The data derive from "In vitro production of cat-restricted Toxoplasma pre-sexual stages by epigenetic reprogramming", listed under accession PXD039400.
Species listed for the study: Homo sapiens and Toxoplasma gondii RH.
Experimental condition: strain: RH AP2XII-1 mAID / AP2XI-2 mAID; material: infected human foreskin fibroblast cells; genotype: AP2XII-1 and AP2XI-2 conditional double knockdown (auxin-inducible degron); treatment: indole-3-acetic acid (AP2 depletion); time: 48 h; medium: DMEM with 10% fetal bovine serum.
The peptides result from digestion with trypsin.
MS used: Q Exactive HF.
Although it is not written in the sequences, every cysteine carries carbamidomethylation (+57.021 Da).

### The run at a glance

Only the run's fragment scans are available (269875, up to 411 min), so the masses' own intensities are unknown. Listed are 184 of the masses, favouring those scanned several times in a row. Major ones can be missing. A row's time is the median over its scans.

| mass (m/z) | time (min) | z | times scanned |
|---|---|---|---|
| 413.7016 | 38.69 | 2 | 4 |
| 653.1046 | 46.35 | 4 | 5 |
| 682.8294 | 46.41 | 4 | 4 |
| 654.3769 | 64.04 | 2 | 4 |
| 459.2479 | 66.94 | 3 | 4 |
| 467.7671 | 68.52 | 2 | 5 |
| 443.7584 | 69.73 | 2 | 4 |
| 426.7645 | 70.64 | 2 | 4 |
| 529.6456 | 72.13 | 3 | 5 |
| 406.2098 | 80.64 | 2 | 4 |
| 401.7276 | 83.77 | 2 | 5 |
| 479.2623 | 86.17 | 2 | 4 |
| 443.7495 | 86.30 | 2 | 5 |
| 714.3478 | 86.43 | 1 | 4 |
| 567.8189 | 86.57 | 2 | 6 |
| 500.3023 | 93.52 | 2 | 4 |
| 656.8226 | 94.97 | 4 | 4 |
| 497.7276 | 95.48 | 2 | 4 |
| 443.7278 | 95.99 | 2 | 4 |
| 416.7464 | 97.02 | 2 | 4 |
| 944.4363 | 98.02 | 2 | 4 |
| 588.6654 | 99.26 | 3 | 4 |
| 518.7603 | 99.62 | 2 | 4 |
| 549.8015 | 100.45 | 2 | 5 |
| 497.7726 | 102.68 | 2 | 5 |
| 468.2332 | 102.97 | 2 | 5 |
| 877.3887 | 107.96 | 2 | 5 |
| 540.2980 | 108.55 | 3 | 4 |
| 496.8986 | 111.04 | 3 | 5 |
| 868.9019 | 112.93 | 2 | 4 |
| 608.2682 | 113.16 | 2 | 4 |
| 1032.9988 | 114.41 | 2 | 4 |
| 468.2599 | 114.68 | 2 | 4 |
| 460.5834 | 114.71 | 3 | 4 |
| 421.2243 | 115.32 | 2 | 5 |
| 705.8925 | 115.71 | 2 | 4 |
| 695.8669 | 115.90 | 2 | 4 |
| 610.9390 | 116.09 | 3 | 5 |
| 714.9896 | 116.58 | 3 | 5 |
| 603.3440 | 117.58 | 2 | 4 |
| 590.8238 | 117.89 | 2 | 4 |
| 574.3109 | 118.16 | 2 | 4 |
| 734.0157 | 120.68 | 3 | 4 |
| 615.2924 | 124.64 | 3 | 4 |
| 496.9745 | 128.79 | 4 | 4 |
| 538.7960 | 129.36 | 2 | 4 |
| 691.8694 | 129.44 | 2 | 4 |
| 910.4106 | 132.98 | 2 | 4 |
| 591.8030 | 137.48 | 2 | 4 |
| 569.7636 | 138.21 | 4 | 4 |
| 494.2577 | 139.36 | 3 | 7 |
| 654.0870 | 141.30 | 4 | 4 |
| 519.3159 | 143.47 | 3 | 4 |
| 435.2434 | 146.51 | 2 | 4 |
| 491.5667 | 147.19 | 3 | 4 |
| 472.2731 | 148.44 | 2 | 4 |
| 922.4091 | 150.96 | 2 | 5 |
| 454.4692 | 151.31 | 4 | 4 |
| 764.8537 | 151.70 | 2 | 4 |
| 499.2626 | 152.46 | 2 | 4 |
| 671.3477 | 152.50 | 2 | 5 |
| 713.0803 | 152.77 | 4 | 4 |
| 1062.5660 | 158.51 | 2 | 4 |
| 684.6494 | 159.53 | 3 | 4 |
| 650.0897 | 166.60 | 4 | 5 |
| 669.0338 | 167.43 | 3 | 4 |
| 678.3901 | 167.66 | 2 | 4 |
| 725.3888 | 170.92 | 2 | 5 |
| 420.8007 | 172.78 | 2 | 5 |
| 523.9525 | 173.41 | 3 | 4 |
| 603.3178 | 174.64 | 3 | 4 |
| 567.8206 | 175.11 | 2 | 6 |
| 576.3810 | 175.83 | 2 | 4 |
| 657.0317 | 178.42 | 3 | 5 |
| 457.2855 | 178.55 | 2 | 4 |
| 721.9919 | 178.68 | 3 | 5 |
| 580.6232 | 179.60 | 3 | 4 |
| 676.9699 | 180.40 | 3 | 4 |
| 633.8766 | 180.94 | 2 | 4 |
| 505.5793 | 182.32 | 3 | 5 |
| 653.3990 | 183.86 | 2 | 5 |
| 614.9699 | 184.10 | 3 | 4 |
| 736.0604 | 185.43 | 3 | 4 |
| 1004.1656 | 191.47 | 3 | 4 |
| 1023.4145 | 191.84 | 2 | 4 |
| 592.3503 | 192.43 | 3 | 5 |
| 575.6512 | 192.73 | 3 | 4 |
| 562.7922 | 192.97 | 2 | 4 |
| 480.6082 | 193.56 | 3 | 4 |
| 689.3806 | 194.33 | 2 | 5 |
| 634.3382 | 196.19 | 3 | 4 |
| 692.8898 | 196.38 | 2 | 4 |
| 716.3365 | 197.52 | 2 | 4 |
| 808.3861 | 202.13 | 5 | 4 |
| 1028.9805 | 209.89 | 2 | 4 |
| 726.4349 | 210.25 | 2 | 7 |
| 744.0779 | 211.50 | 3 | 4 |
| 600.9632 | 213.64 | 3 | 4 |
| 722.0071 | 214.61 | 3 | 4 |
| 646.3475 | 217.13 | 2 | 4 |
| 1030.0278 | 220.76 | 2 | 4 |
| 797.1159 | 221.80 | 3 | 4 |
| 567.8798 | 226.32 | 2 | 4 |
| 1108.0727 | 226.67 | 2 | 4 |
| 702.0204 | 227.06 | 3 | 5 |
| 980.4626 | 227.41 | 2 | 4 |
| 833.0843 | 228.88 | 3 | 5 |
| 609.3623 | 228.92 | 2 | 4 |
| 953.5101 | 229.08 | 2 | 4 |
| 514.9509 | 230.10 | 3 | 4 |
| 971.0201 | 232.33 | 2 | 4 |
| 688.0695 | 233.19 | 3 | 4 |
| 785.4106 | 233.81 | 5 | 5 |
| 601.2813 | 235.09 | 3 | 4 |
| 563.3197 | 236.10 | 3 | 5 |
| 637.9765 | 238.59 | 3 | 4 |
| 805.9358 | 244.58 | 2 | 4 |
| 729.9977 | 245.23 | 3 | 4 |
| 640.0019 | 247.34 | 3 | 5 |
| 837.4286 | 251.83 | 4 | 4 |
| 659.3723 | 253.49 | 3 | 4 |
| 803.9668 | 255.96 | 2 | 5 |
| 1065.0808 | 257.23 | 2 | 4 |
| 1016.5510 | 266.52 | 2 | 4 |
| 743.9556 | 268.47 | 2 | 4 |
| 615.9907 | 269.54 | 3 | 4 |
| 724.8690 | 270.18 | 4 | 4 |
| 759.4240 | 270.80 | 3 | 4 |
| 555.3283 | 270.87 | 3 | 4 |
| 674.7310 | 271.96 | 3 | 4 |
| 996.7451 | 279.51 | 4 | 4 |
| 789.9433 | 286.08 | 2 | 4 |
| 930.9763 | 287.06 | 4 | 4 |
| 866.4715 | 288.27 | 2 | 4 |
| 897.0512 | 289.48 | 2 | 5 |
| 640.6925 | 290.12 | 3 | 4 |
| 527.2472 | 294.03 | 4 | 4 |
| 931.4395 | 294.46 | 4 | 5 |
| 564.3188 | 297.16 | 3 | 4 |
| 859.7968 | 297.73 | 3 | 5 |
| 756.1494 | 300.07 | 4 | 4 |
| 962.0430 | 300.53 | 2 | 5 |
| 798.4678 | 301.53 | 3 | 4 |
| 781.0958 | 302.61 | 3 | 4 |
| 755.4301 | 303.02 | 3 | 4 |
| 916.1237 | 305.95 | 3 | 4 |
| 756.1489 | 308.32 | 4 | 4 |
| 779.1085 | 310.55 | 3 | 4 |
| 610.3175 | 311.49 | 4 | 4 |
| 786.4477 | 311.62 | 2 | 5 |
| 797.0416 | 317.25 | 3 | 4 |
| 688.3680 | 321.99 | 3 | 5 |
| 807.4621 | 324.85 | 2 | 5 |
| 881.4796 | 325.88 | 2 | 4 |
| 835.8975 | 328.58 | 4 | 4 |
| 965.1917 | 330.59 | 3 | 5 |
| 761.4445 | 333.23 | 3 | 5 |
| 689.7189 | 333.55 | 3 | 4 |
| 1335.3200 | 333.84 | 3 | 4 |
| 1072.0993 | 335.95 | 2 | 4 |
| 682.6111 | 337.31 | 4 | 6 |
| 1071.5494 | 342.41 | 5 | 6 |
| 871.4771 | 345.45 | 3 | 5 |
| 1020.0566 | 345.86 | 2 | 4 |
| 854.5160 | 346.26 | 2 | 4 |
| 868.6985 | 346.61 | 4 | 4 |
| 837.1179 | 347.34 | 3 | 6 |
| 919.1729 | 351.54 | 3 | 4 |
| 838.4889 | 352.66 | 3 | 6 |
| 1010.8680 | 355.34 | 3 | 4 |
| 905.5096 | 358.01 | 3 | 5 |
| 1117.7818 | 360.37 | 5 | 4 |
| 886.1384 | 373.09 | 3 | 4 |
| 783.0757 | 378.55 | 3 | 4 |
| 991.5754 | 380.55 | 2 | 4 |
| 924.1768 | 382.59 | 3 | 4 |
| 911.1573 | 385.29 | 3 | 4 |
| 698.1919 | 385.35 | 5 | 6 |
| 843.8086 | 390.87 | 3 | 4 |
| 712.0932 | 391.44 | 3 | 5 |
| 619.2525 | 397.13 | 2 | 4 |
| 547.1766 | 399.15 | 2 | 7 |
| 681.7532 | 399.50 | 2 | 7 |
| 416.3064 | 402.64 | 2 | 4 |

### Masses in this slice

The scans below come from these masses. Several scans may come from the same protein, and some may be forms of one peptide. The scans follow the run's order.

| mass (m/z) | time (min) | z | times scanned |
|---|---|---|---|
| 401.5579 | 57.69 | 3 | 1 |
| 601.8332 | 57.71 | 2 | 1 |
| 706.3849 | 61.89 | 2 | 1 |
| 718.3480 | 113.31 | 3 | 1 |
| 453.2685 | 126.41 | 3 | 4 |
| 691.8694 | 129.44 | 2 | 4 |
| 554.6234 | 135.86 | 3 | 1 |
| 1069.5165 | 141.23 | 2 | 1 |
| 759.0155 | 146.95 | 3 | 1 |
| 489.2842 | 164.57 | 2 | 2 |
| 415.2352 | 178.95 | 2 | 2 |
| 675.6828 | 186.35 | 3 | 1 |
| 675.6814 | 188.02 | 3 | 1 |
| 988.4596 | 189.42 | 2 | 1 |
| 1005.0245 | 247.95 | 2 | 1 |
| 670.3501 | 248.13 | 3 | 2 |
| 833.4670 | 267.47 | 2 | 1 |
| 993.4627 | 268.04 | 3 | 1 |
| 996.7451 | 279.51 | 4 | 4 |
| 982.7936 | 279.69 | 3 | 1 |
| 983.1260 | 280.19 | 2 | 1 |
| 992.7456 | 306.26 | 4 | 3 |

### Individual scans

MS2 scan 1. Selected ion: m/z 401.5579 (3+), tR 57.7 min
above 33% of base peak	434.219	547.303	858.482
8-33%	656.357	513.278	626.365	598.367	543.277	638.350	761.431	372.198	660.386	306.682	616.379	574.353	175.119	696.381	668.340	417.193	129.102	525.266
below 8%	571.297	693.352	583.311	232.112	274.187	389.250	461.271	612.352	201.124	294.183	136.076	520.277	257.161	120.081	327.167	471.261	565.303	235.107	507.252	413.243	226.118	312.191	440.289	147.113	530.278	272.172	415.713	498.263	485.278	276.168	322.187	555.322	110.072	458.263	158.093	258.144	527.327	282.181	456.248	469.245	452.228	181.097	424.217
Peak identities: y1 = 175.119, y2 = 274.187, y3 = 434.219, y4 = 547.303, y5 = 660.386, y6 = 761.431, y7 = 858.482, b5 = 543.277, b6 = 656.357, y1-NH3 = 158.093, y2-NH3 = 257.161, y3-NH3 = 417.193, y4-NH3 = 530.278, y5-NH3^2 = 322.187, y8-NH3^2 = 485.278, b3-H2O = 327.167, b4-H2O = 424.217, b5-H2O = 525.266, b6-H2O = 638.350, int. PTL-H2O = 294.183, int. PTL = 312.191, int. KPTL = 440.289
Call: TDKPTLICVR
Reliability: 99%
From: transketolase (BN1205_009730, A0A0F7UQR5, Toxoplasma gondii)
Probable second peptide in the scan: LRGEGILSVQK/3 at m/z 400.58, with y1 = 147.113, y4 = 461.271, b5 = 513.278, y5 = 574.353, b6 = 626.365

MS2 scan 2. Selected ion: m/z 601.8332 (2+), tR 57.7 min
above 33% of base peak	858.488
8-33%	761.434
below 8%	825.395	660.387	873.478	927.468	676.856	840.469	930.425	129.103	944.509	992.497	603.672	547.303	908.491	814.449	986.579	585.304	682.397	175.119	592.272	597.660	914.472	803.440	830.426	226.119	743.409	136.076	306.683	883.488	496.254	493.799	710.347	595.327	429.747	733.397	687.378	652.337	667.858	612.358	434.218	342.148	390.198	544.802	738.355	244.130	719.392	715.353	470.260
The same neutral mass as scan 1, at another charge and at about the same time. Shared peaks include scan 1's y1, y3, y4, y5, y6 and y7.
Peak identities: y1 = 175.119, y3 = 434.218, y4 = 547.303, y5 = 660.387, y6 = 761.434, y7 = 858.488, y7^2 = 429.747, y8 = 986.579, y8^2 = 493.799, y7-H2O = 840.469, int. DK = 244.130, int. PTLIC = 585.304
Call: TDKPTLICVR
Reliability: 99%
From: transketolase (BN1205_009730, A0A0F7UQR5, Toxoplasma gondii)

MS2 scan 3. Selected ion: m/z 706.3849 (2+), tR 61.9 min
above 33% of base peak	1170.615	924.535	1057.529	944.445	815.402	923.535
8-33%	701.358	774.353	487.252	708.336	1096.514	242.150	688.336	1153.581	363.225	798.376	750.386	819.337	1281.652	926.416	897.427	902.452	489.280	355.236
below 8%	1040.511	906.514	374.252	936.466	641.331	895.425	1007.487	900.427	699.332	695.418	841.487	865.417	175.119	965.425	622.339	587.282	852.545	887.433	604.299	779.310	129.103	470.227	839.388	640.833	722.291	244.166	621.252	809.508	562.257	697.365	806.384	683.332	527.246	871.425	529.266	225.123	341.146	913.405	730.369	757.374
Peak identities: y1 = 175.119, y3 = 374.252, y4 = 489.280, y6 = 701.358, y7 = 815.402, y8 = 944.445, y9 = 1057.529, y9^2 = 529.266, y10 = 1170.615, b2 = 242.150, b3 = 355.236, y5-NH3 = 587.282, y7-NH3 = 798.376, y9-NH3 = 1040.511, y10-NH3 = 1153.581, y11-NH3 = 1281.652, y11-H2O^2 = 640.833, y11-NH3^2 = 641.331, b2-NH3 = 225.123, int. ENP = 341.146, int. PDDAK = 527.246
Call: IQLLENPDDAKR
Reliability: 99%
From: Kelch motif domain-containing protein (BN1205_010650, V4Z769, Toxoplasma gondii)

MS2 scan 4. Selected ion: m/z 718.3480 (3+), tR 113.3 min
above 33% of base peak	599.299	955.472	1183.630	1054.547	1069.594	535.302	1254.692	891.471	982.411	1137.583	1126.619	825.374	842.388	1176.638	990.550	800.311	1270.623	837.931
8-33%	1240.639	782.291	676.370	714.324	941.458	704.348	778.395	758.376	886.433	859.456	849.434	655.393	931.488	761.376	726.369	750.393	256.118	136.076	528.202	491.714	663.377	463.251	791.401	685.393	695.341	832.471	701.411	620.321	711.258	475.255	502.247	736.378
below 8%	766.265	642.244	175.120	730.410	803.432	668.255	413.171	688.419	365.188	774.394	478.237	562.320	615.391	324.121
Peak identities: y3 = 365.188, y4 = 502.247, y5 = 599.299, y6 = 714.324, y7 = 842.388, y8 = 955.472, y8^2 = 478.237, y9 = 1054.547, y11 = 1240.639, b6 = 642.244, b8 = 800.311, y5-CH4SO = 535.302, y8-CH4SO = 891.471, y9-CH4SO = 990.550, y11-CH4SO = 1176.638, b3-NH3 = 324.121, b7-H2O = 711.258, b8-H2O = 782.291, b10-H2O = 982.411, int. PEAD = 413.171
Call: NPEADDSALSVVLQDPHM(ox)AK
Reliability: 99%
From: Kelch motif domain-containing protein (BN1205_010650, V4Z769, Toxoplasma gondii)

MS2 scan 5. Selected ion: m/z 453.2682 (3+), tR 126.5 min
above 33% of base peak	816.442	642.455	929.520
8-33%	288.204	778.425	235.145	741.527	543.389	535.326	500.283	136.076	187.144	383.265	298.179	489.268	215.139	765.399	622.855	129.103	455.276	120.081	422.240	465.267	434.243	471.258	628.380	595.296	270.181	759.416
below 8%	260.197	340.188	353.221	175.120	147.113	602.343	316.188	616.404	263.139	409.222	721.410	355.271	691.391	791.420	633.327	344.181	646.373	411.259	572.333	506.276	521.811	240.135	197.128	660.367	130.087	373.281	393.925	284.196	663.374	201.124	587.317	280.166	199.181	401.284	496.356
Peak identities: y1 = 175.120, y2 = 288.204, y4 = 500.283, y5 = 628.380, y6 = 759.416, y7 = 816.442, y8 = 929.520, y8^2 = 465.267, y9^2 = 521.811, y10^2 = 572.333, y11^2 = 622.855, b2 = 215.139, b3 = 316.188, b2-H2O = 197.128, b3-H2O = 298.179, b4-H2O = 411.259, a2 = 187.144, int. LLG = 284.196
Call: ITTLLGMKPDLR
Reliability: 99%
From: Kelch motif domain-containing protein (BN1205_010650, V4Z769, Toxoplasma gondii)

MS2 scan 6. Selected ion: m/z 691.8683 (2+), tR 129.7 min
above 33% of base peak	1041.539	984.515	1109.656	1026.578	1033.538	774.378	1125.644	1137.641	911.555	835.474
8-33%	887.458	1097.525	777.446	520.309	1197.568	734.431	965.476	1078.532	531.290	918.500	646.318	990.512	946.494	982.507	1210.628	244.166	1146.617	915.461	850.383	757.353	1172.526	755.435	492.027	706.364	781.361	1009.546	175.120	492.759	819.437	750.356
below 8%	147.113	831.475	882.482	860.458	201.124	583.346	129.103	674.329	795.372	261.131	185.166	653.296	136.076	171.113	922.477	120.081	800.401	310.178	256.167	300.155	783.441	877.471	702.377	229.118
Peak identities: y1 = 175.120, y4 = 531.290, y5 = 646.318, y6 = 774.378, y7 = 887.458, y8 = 984.515, y8^2 = 492.759, y9 = 1041.539, b2 = 229.118, y6-NH3 = 757.353, a2 = 201.124
Call: LDIGPLQDNLER
Reliability: 99%
From: Kelch motif domain-containing protein (BN1205_010650, V4Z769, Toxoplasma gondii)

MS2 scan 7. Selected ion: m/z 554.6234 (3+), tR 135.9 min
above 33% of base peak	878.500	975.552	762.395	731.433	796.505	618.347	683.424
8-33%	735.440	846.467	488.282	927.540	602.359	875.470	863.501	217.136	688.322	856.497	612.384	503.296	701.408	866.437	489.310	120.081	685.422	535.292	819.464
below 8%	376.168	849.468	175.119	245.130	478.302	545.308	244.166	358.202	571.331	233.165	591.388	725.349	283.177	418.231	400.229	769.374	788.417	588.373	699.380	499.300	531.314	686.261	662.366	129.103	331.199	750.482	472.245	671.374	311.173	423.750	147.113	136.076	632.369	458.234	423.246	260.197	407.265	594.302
Peak identities: y1 = 175.119, y4 = 503.296, y5 = 602.359, y6 = 762.395, y7 = 875.470, b5 = 472.245, b7 = 688.322, b8-H2O = 769.374
Call: TELGATDVLCVNTIR
Reliability: 99%
From: transketolase (BN1205_009730, A0A0F7UQR5, Toxoplasma gondii)
Probable second peptide in the scan: MPFLSISSPK/2 at m/z 553.80, with y1 = 147.113, y2 = 244.166, y3 = 331.199, b3 = 376.168, y4 = 418.231, y5 = 531.314, y6 = 618.347, y7 = 731.433, y8 = 878.500, y9 = 975.552

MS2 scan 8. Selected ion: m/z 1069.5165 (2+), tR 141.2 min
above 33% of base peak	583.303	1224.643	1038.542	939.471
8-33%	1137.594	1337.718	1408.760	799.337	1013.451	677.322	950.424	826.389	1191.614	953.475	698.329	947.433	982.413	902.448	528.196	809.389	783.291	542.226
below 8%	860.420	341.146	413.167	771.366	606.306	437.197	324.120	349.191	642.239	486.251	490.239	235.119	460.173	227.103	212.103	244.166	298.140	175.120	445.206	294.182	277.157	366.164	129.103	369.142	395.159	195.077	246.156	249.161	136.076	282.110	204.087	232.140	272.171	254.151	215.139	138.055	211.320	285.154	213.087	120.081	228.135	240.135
Peak identities: y3 = 349.191, y4 = 486.251, y5 = 583.303, y6 = 698.329, y7 = 826.389, y8 = 939.471, y9 = 1038.542, y11 = 1224.643, y12 = 1337.718, y13 = 1408.760, b2 = 212.103, b3 = 341.146, b6 = 642.239, y1-H2O = 129.103, b2-NH3 = 195.077, b3-NH3 = 324.120, b4-NH3 = 395.159, b10-H2O = 982.413, int. DP = 213.087, int. PE = 227.103, int. PH = 235.119, int. PEA = 298.140, int. PEAD = 413.167, int. PHMA = 437.197, int. PEADD = 528.196
Call: NPEADDSALSVVLQDPHMAK selected as M+1
Reliability: 95%
From: Kelch motif domain-containing protein (BN1205_010650, V4Z769, Toxoplasma gondii)

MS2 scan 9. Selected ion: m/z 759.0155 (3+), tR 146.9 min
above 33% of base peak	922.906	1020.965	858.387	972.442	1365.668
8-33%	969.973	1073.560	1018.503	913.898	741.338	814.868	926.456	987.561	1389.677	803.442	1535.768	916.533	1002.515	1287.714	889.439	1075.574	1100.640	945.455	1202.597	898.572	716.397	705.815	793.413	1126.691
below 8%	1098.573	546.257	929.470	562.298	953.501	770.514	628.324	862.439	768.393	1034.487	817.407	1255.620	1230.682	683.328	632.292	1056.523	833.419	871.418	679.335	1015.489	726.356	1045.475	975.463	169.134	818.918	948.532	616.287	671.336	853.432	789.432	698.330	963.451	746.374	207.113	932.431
Peak identities: y5 = 562.298, y7 = 833.419, y9^2 = 546.257, y12^2 = 705.815, y13^2 = 741.338, y14^2 = 814.868, y15^2 = 858.387, y16^2 = 922.906, y17^2 = 972.442, y18^2 = 1020.965, y16-H2O^2 = 913.898, a2 = 207.113
Call: SFPVESFAFGDEERDTQTGR
Reliability: 99%
From: transketolase (BN1205_009730, A0A0F7UQR5, Toxoplasma gondii)
Probable second peptide in the scan: AAVPSGASTGIYEALELRDNDK/3 at m/z 759.72, with y7 = 889.439, y8 = 1002.515, y9 = 1073.560, y10 = 1202.597, y11 = 1365.668, y13 = 1535.768

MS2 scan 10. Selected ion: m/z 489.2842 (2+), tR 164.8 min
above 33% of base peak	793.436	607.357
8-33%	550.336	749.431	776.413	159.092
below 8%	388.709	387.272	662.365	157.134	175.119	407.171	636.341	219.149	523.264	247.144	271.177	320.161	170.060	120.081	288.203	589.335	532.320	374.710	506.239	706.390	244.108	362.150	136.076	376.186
Peak identities: y1 = 175.119, y2 = 288.203, y3 = 387.272, y4 = 550.336, y5 = 607.357, y6 = 793.436, y2-NH3 = 271.177, y6-NH3 = 776.413, y6-NH3^2 = 388.709, a2 = 157.134, int. WG = 244.108, int. GYV = 320.161, int. WGY = 407.171, int. WGYV = 506.239, Y immonium = 136.076, W immonium = 159.092
Call: ALWGYVLR
Reliability: 99%
From: transketolase (BN1205_009730, A0A0F7UQR5, Toxoplasma gondii)

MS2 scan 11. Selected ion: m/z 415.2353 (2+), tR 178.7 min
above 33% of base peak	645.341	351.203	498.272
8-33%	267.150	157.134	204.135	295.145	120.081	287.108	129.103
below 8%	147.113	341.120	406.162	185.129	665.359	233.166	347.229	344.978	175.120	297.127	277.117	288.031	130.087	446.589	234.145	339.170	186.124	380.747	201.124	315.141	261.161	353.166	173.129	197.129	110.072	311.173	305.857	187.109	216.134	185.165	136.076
Peak identities: y1 = 147.113, y2 = 204.135, y3 = 351.203, y4 = 498.272, y5 = 645.341, b2 = 185.129, y1-H2O = 129.103, y1-NH3 = 130.087, y2-H2O = 186.124, y2-NH3 = 187.109, a2 = 157.134, int. LF-CO = 233.166, int. LF = 261.161, int. FF-CO = 267.150, int. FF = 295.145, F immonium = 120.081
Call: ALFFFGK
Reliability: 99%
From: Kelch motif domain-containing protein (BN1205_010650, V4Z769, Toxoplasma gondii)

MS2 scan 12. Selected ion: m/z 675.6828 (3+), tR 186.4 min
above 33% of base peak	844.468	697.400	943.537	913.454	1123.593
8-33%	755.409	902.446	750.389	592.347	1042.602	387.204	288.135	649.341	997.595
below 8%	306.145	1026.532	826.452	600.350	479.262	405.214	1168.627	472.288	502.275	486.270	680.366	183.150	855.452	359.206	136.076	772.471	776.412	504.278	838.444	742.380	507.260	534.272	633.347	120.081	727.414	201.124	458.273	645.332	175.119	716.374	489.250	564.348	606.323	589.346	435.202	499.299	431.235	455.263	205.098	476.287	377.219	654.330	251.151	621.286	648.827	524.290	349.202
Peak identities: y1 = 175.119, y3 = 431.235, y4 = 502.275, y5 = 649.341, y6 = 750.389, y7 = 913.454, y8 = 1026.532, y9 = 1123.593, b2 = 251.151, b4 = 479.262, b5 = 592.347, b6 = 755.409, b7 = 902.446, b7-CH4SO = 838.444, a5 = 564.348, a6 = 727.414, F immonium = 120.081, Y immonium = 136.076
Call: HLEVLYM(ox)PIYTFAQQR
Reliability: 99%
From: Kelch motif domain-containing protein (BN1205_010650, V4Z769, Toxoplasma gondii)
Probable second peptide in the scan: GFTVVFPGAPLSR/2 at m/z 674.38, with b2 = 205.098, b3 = 306.145, b4 = 405.214, y4 = 472.288, y6 = 600.350, y7 = 697.400, y8 = 844.468, y9 = 943.537, y10 = 1042.602

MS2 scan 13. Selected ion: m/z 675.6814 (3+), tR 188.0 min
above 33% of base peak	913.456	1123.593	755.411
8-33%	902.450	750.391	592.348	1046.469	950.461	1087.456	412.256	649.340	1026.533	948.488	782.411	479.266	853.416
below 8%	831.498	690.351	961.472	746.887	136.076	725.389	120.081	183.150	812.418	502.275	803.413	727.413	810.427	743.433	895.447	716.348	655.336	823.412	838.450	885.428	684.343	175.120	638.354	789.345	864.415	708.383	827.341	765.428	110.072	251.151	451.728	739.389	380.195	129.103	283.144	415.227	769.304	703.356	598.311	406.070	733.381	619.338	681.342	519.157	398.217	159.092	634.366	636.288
The same precursor as scan 12, but 2 min later. The peaks in common include scan 12's b7, y1, y4, y5, y6, y7, y8 and y9.
Peak identities: y1 = 175.120, y4 = 502.275, y5 = 649.340, y6 = 750.391, y7 = 913.456, y8 = 1026.533, y9 = 1123.593, b2 = 251.151, b3 = 380.195, b4 = 479.266, b5 = 592.348, b6 = 755.411, b7 = 902.450, b7^2 = 451.728, y7-H2O = 895.447, b7-CH4SO = 838.450, b14-NH3^2 = 853.416, a6 = 727.413, H immonium = 110.072, F immonium = 120.081, Y immonium = 136.076
Call: HLEVLYM(ox)PIYTFAQQR
Reliability: 99%
From: Kelch motif domain-containing protein (BN1205_010650, V4Z769, Toxoplasma gondii)

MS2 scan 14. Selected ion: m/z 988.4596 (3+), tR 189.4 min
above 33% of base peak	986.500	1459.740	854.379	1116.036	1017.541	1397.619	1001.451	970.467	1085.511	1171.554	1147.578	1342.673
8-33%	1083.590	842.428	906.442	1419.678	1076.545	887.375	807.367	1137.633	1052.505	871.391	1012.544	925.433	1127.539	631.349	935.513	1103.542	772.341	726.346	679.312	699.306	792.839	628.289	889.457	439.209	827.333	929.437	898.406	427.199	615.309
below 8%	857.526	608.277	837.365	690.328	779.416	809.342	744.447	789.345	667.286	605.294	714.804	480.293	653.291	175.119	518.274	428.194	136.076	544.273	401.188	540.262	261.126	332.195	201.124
Peak identities: y3 = 332.195, y5 = 608.277, y6 = 679.312, y7 = 807.367, y8 = 906.442, y10 = 1076.545, y11 = 1147.578, b6 = 772.341, b7 = 887.375, b9 = 1085.511, y2-NH3 = 201.124, y5-CH4SO = 544.273, y10-CH4SO = 1012.544, y11-CH4SO = 1083.590, y12-NH3^2 = 615.309, b14-NH3^2 = 792.839, Y immonium = 136.076
Call: AYDWHVDVVEDGNTDVAGLVQAM(ox)ENAK selected as M+1
Reliability: 85%
Could also be: AYDWHVDVVEDGN(deam)TDVAGLVQAM(ox)ENAK - 5%
A deamidated peptide is hard to tell from a heavier isotope of the unmodified one.
From: transketolase (BN1205_009730, A0A0F7UQR5, Toxoplasma gondii)

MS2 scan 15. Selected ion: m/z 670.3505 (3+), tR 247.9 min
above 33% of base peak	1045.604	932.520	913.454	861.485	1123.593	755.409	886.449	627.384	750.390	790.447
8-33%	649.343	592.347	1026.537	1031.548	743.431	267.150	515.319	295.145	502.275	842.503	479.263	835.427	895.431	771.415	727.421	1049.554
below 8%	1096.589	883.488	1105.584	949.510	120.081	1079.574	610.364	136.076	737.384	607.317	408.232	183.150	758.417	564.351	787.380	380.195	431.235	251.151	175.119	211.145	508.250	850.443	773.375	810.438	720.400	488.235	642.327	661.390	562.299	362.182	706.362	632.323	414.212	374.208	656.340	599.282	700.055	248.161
Against scan 13, this peptide measures about 15.99 Da lighter. Recurring here: that scan's b6, y1, y4, y5, y6, y7, y8 and y9. Shifted by that mass: that scan's b7 to 886.449.
Peak identities: y1 = 175.119, y3 = 431.235, y4 = 502.275, y5 = 649.343, y6 = 750.390, y7 = 913.454, y8 = 1026.537, y9 = 1123.593, y9^2 = 562.299, b2 = 251.151, b3 = 380.195, b4 = 479.263, b5 = 592.347, b6 = 755.409, b7 = 886.449, b9 = 1096.589, y3-NH3 = 414.212, y5-NH3 = 632.323, y9-H2O = 1105.584, b3-H2O = 362.182, a5 = 564.351, int. PI-CO = 183.150, int. PI = 211.145, int. PIY = 374.208, F immonium = 120.081, Y immonium = 136.076
Call: HLEVLYMPIYTFAQQR
Reliability: 99%
From: Kelch motif domain-containing protein (BN1205_010650, V4Z769, Toxoplasma gondii)
Probable second peptide in the scan: FFLAAYPLLER/2 at m/z 670.38, with b2 = 295.145, b3 = 408.232, y5 = 627.384, y6 = 790.447, y7 = 861.485, y8 = 932.520, y9 = 1045.604

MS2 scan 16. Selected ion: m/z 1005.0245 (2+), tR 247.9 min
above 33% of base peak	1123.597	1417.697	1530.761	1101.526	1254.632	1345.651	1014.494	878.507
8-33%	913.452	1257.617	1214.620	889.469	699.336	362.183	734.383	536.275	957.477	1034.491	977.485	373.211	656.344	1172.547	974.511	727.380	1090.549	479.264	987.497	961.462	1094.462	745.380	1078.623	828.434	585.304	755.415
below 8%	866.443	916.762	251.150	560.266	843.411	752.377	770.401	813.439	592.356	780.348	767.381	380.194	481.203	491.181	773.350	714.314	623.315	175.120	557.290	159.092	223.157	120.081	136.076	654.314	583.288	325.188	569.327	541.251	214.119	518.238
The same neutral mass as scan 15, at another charge and at about the same time. Recurring here: scan 15's b2, b3, b4, b5, b6, y1, y7 and y9.
Peak identities: y1 = 175.120, y7 = 913.452, y9 = 1123.597, y10 = 1254.632, y11 = 1417.697, y12 = 1530.761, b2 = 251.150, b3 = 380.194, b4 = 479.264, b5 = 592.356, b6 = 755.415, b3-H2O = 362.183, b12-H2O^2 = 745.380, a2 = 223.157, F immonium = 120.081, Y immonium = 136.076
Call: HLEVLYMPIYTFAQQR
Reliability: 99%
From: Kelch motif domain-containing protein (BN1205_010650, V4Z769, Toxoplasma gondii)

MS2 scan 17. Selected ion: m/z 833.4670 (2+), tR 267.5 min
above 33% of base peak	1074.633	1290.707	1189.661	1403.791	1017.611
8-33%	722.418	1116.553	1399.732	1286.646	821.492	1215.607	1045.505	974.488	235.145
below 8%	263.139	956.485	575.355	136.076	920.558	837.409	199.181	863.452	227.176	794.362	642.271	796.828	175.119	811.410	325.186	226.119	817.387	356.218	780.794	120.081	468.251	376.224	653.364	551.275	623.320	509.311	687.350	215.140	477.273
Peak identities: y1 = 175.119, y5 = 575.355, y6 = 722.418, y7 = 821.492, y8 = 920.558, y9 = 1017.611, y9^2 = 509.311, y10 = 1074.633, y11 = 1189.661, y12 = 1290.707, y13 = 1403.791, b2 = 263.139, b3 = 376.224, b4 = 477.273, a2 = 235.145, int. LT = 215.140, F immonium = 120.081, Y immonium = 136.076
Call: YVLTDGPVVFSLISR
Reliability: 99%
From: Kelch motif domain-containing protein (BN1205_010650, V4Z769, Toxoplasma gondii)
Probable second peptide in the scan: LLEVSDDPQVLAVAAHDVGEYVR/3 at m/z 832.43, with b2 = 227.176, b3 = 356.218, y5 = 623.320, y7 = 837.409, y9 = 1045.505, y10 = 1116.553, y11 = 1215.607, y12 = 1286.646, y13 = 1399.732

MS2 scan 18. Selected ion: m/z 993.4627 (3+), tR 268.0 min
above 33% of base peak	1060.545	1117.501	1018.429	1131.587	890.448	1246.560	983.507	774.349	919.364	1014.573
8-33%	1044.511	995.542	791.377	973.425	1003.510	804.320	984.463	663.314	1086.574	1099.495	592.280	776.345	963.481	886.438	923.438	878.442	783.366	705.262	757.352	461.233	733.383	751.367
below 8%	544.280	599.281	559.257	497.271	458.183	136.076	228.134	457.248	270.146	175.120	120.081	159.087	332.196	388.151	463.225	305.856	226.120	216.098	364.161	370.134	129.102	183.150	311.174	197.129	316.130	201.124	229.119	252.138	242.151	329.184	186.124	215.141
Peak identities: y3 = 332.196, y4 = 461.233, y5 = 592.280, y6 = 663.314, y7 = 791.377, y8 = 890.448, y9 = 1003.510, y10 = 1060.545, y11 = 1131.587, b5 = 705.262, b6 = 804.320, b7 = 919.364, b8 = 1018.429, b9 = 1117.501, b9^2 = 559.257, b10 = 1246.560, y1-H2O = 129.102, y2-NH3 = 201.124, y7-NH3 = 774.349, b9-H2O = 1099.495, a6 = 776.345, int. NT = 216.098, int. VQ = 228.134, int. VE = 229.119, int. AGL = 242.151, int. DGNT = 388.151, Y immonium = 136.076
Call: AYDW(diox)HVDVVEDGNTDVAGLVQAMENAK
Reliability: 85%
From: transketolase (BN1205_009730, A0A0F7UQR5, Toxoplasma gondii)

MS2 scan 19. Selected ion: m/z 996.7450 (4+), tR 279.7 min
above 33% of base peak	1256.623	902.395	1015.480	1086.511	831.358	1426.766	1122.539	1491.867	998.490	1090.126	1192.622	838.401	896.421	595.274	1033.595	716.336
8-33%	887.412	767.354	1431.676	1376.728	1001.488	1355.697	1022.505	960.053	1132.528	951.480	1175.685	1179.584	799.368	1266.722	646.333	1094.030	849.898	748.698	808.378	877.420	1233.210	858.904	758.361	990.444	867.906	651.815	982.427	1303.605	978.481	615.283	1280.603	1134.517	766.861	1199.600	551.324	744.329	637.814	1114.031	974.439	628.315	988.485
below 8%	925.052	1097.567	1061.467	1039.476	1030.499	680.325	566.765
Peak identities: y5 = 615.283, y6 = 744.329, y7 = 831.358, y8 = 902.395, y9 = 1015.480, y10 = 1086.511, y11 = 1199.600, y12 = 1256.623, y13 = 1355.697, b9 = 990.444, b11 = 1132.528, b11^2 = 566.765, b12^2 = 595.274, b13^2 = 651.815, b14 = 1431.676, b14^2 = 716.336, b15^2 = 766.861, b17^2 = 867.906, b18^2 = 896.421, b20^2 = 1001.488, b22^2 = 1094.030, b23^2 = 1122.539, b23^3 = 748.698, y6-CH4SO = 680.325, y7-CH4SO = 767.354, y8-CH4SO = 838.401, y9-CH4SO = 951.480, y12-CH4SO = 1192.622, b16-H2O^2 = 808.378, b17-H2O^2 = 858.904, b18-H2O^2 = 887.412, b23-NH3^2 = 1114.031
Call: TPGHPEAHYAAGIETTTGPLGQGISNAVGLALASEYM(ox)SAK
Reliability: 99%
From: transketolase (BN1205_009730, A0A0F7UQR5, Toxoplasma gondii)

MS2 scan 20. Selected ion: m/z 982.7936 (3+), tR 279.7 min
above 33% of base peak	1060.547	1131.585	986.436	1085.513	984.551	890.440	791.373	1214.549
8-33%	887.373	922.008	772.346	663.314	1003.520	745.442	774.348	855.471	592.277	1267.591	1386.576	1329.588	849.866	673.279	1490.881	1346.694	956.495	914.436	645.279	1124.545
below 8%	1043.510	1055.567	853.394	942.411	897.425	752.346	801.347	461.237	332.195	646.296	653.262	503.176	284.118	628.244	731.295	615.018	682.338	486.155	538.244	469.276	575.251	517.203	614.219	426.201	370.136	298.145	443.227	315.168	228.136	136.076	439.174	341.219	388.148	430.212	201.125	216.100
Relative to scan 18, this peptide measures about 32.01 Da lighter. Recurring here: scan 18's y4, y5, y6, y7, y8, y9, y10 and y11. Shifted by that mass: that scan's b7 to 887.373, b8 to 986.436, b9 to 1085.513, b10 to 1214.549.
Peak identities: y3 = 332.195, y4 = 461.237, y5 = 592.277, y6 = 663.314, y7 = 791.373, y8 = 890.440, y9 = 1003.520, y10 = 1060.547, y11 = 1131.585, b5 = 673.279, b6 = 772.346, b7 = 887.373, b8 = 986.436, b9 = 1085.513, b10 = 1214.549, b11 = 1329.588, b14^2 = 801.347, y2-NH3 = 201.125, y3-NH3 = 315.168, y4-H2O = 443.227, y5-NH3 = 575.251, y6-NH3 = 646.296, y7-NH3 = 774.348, y10-NH3 = 1043.510, b15-H2O^2 = 849.866, a5 = 645.279, int. NT = 216.100, int. VQ = 228.136, int. LVQ = 341.219, int. DGNT = 388.148, int. VQAM = 430.212, int. DWH = 439.174, int. DWHV = 538.244, Y immonium = 136.076
Call: AYDWHVDVVEDGNTDVAGLVQAMENAK
Reliability: 99%
From: transketolase (BN1205_009730, A0A0F7UQR5, Toxoplasma gondii)

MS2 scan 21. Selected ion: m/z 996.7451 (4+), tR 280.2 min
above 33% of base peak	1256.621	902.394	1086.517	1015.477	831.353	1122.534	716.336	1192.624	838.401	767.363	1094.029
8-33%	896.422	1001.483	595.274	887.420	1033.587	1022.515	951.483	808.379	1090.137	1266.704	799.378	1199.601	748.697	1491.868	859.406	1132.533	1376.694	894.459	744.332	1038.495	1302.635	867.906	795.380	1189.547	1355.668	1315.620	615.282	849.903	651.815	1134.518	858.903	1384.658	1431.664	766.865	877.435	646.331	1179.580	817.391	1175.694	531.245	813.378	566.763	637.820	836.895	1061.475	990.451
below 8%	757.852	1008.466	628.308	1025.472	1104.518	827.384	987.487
The same precursor as scan 19. Recurring here: that scan's y6, y7, y8, y9, y10, y11, y12 and y13.
Peak identities: y5 = 615.282, y6 = 744.332, y7 = 831.353, y8 = 902.394, y9 = 1015.477, y10 = 1086.517, y11 = 1199.601, y12 = 1256.621, y13 = 1355.668, b8 = 827.384, b9 = 990.451, b10 = 1061.475, b10^2 = 531.245, b11 = 1132.533, b11^2 = 566.763, b12 = 1189.547, b12^2 = 595.274, b13 = 1302.635, b13^2 = 651.815, b14 = 1431.664, b14^2 = 716.336, b15^2 = 766.865, b16^2 = 817.391, b17^2 = 867.906, b18^2 = 896.422, b20^2 = 1001.483, b22^2 = 1094.029, b23^2 = 1122.534, b23^3 = 748.697, y7-CH4SO = 767.363, y8-CH4SO = 838.401, y9-CH4SO = 951.483, y10-CH4SO = 1022.515, y12-CH4SO = 1192.624, b15-H2O^2 = 757.852, b16-H2O^2 = 808.379, b17-H2O^2 = 858.903, b18-H2O^2 = 887.420, b29-NH3^2 = 1384.658, a11 = 1104.518, b17-H2O^2 M+1 = 859.406
Call: TPGHPEAHYAAGIETTTGPLGQGISNAVGLALASEYM(ox)SAK
Reliability: 99%
From: transketolase (BN1205_009730, A0A0F7UQR5, Toxoplasma gondii)

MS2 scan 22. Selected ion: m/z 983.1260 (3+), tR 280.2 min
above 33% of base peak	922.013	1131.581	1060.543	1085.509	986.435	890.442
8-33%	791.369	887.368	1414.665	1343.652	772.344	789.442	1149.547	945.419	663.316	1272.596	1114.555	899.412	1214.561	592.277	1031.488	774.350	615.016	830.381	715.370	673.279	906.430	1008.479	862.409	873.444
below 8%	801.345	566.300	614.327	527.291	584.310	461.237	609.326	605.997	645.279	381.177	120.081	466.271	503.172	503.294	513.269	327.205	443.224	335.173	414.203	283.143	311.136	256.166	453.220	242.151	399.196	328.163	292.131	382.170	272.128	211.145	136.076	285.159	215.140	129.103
Peak identities: y4 = 461.237, y5 = 592.277, y6 = 663.316, y7 = 791.369, y8 = 890.442, y10 = 1060.543, y11 = 1131.581, y11^2 = 566.300, b5 = 673.279, b6 = 772.344, b7 = 887.368, b8 = 986.435, b9 = 1085.509, b10 = 1214.561, b14^2 = 801.345, y1-H2O = 129.103, y4-H2O = 443.224, y7-NH3 = 774.350, y11-NH3 = 1114.555, a5 = 645.279, int. AGL = 242.151, Y immonium = 136.076
Call: AYDWHVDVVEDGNTDVAGLVQAMENAK selected as M+1
Reliability: 95%
From: transketolase (BN1205_009730, A0A0F7UQR5, Toxoplasma gondii)

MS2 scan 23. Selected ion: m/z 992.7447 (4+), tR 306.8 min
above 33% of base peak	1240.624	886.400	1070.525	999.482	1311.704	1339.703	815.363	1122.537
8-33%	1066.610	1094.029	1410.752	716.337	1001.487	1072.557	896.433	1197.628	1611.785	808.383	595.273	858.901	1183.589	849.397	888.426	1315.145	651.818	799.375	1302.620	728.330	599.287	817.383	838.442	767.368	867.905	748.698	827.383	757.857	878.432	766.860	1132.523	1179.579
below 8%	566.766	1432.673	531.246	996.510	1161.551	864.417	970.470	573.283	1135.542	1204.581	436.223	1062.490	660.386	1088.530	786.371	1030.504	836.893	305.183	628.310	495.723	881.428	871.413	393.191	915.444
Against scan 19, this peptide measures about 16.00 Da lighter. Recurring here: that scan's b14^2, b15^2, b17^2, b18^2, b20^2, b22^2, b23^2 and b23^3. Shifted by that mass: that scan's y5 to 599.287, y6 to 728.330, y7 to 815.363, y8 to 886.400, y9 to 999.482.
Peak identities: y3 = 305.183, y4 = 436.223, y5 = 599.287, y6 = 728.330, y7 = 815.363, y8 = 886.400, y9 = 999.482, y10 = 1070.525, y11 = 1183.589, y12 = 1240.624, y13 = 1339.703, y14 = 1410.752, y16 = 1611.785, b4 = 393.191, b8 = 827.383, b9^2 = 495.723, b10^2 = 531.246, b11 = 1132.523, b11^2 = 566.766, b12^2 = 595.273, b13 = 1302.620, b13^2 = 651.818, b14^2 = 716.337, b15^2 = 766.860, b16^2 = 817.383, b17^2 = 867.905, b18^2 = 896.433, b20^2 = 1001.487, b22^2 = 1094.029, b23^2 = 1122.537, b23^3 = 748.698, b27^2 = 1315.145, b15-H2O^2 = 757.857, b16-H2O^2 = 808.383, b17-H2O^2 = 858.901, b15^2 M+1 = 767.368
Call: TPGHPEAHYAAGIETTTGPLGQGISNAVGLALASEYMSAK
Reliability: 99%
From: transketolase (BN1205_009730, A0A0F7UQR5, Toxoplasma gondii)

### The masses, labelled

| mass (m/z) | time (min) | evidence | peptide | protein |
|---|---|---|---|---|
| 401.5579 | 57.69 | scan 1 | TDKPTLICVR | transketolase (A0A0F7UQR5) |
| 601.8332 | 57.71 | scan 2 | TDKPTLICVR | transketolase (A0A0F7UQR5) |
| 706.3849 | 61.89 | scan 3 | IQLLENPDDAKR | Kelch motif domain-containing protein (V4Z769) |
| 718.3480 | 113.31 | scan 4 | NPEADDSALSVVLQDPHM(ox)AK | Kelch motif domain-containing protein (V4Z769) |
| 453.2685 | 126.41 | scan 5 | ITTLLGMKPDLR | Kelch motif domain-containing protein (V4Z769) |
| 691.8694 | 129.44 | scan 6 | LDIGPLQDNLER | Kelch motif domain-containing protein (V4Z769) |
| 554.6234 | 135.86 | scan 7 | TELGATDVLCVNTIR | transketolase (A0A0F7UQR5) |
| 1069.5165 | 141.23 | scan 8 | NPEADDSALSVVLQDPHMAK selected as M+1 | Kelch motif domain-containing protein (V4Z769) |
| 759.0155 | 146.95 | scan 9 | SFPVESFAFGDEERDTQTGR | transketolase (A0A0F7UQR5) |
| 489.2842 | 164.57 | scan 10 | ALWGYVLR | transketolase (A0A0F7UQR5) |
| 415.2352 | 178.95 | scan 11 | ALFFFGK | Kelch motif domain-containing protein (V4Z769) |
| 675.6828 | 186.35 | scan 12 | HLEVLYM(ox)PIYTFAQQR | Kelch motif domain-containing protein (V4Z769) |
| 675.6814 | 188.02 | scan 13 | HLEVLYM(ox)PIYTFAQQR | Kelch motif domain-containing protein (V4Z769) |
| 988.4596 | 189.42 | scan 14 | AYDWHVDVVEDGNTDVAGLVQAM(ox)ENAK selected as M+1 | transketolase (A0A0F7UQR5) |
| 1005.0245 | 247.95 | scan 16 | HLEVLYMPIYTFAQQR | Kelch motif domain-containing protein (V4Z769) |
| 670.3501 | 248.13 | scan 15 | HLEVLYMPIYTFAQQR | Kelch motif domain-containing protein (V4Z769) |
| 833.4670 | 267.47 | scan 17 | YVLTDGPVVFSLISR | Kelch motif domain-containing protein (V4Z769) |
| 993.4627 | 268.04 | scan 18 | AYDW(diox)HVDVVEDGNTDVAGLVQAMENAK | transketolase (A0A0F7UQR5) |
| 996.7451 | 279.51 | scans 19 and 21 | TPGHPEAHYAAGIETTTGPLGQGISNAVGLALASEYM(ox)SAK | transketolase (A0A0F7UQR5) |
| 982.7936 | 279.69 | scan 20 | AYDWHVDVVEDGNTDVAGLVQAMENAK | transketolase (A0A0F7UQR5) |
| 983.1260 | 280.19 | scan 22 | AYDWHVDVVEDGNTDVAGLVQAMENAK selected as M+1 | transketolase (A0A0F7UQR5) |
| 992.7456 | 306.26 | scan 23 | TPGHPEAHYAAGIETTTGPLGQGISNAVGLALASEYMSAK | transketolase (A0A0F7UQR5) |

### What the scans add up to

- Scans 1, 2, 7, 9, 10, 14, 18, 19, 20, 21, 22 and 23: 6 peptides of transketolase (BN1205_009730, A0A0F7UQR5, Toxoplasma gondii). These scans cover residues 26-45, 254-268, 295-302, 353-392, 463-489 and 492-501 of its 924 residues.
- Scans 3, 4, 5, 6, 8, 11, 12, 13, 15, 16 and 17: 7 peptides of Kelch motif domain-containing protein (BN1205_010650, V4Z769, Toxoplasma gondii). These scans cover residues 115-138, 147-162, 167-186, 220-234, 269-275 and 299-310 of its 481 residues.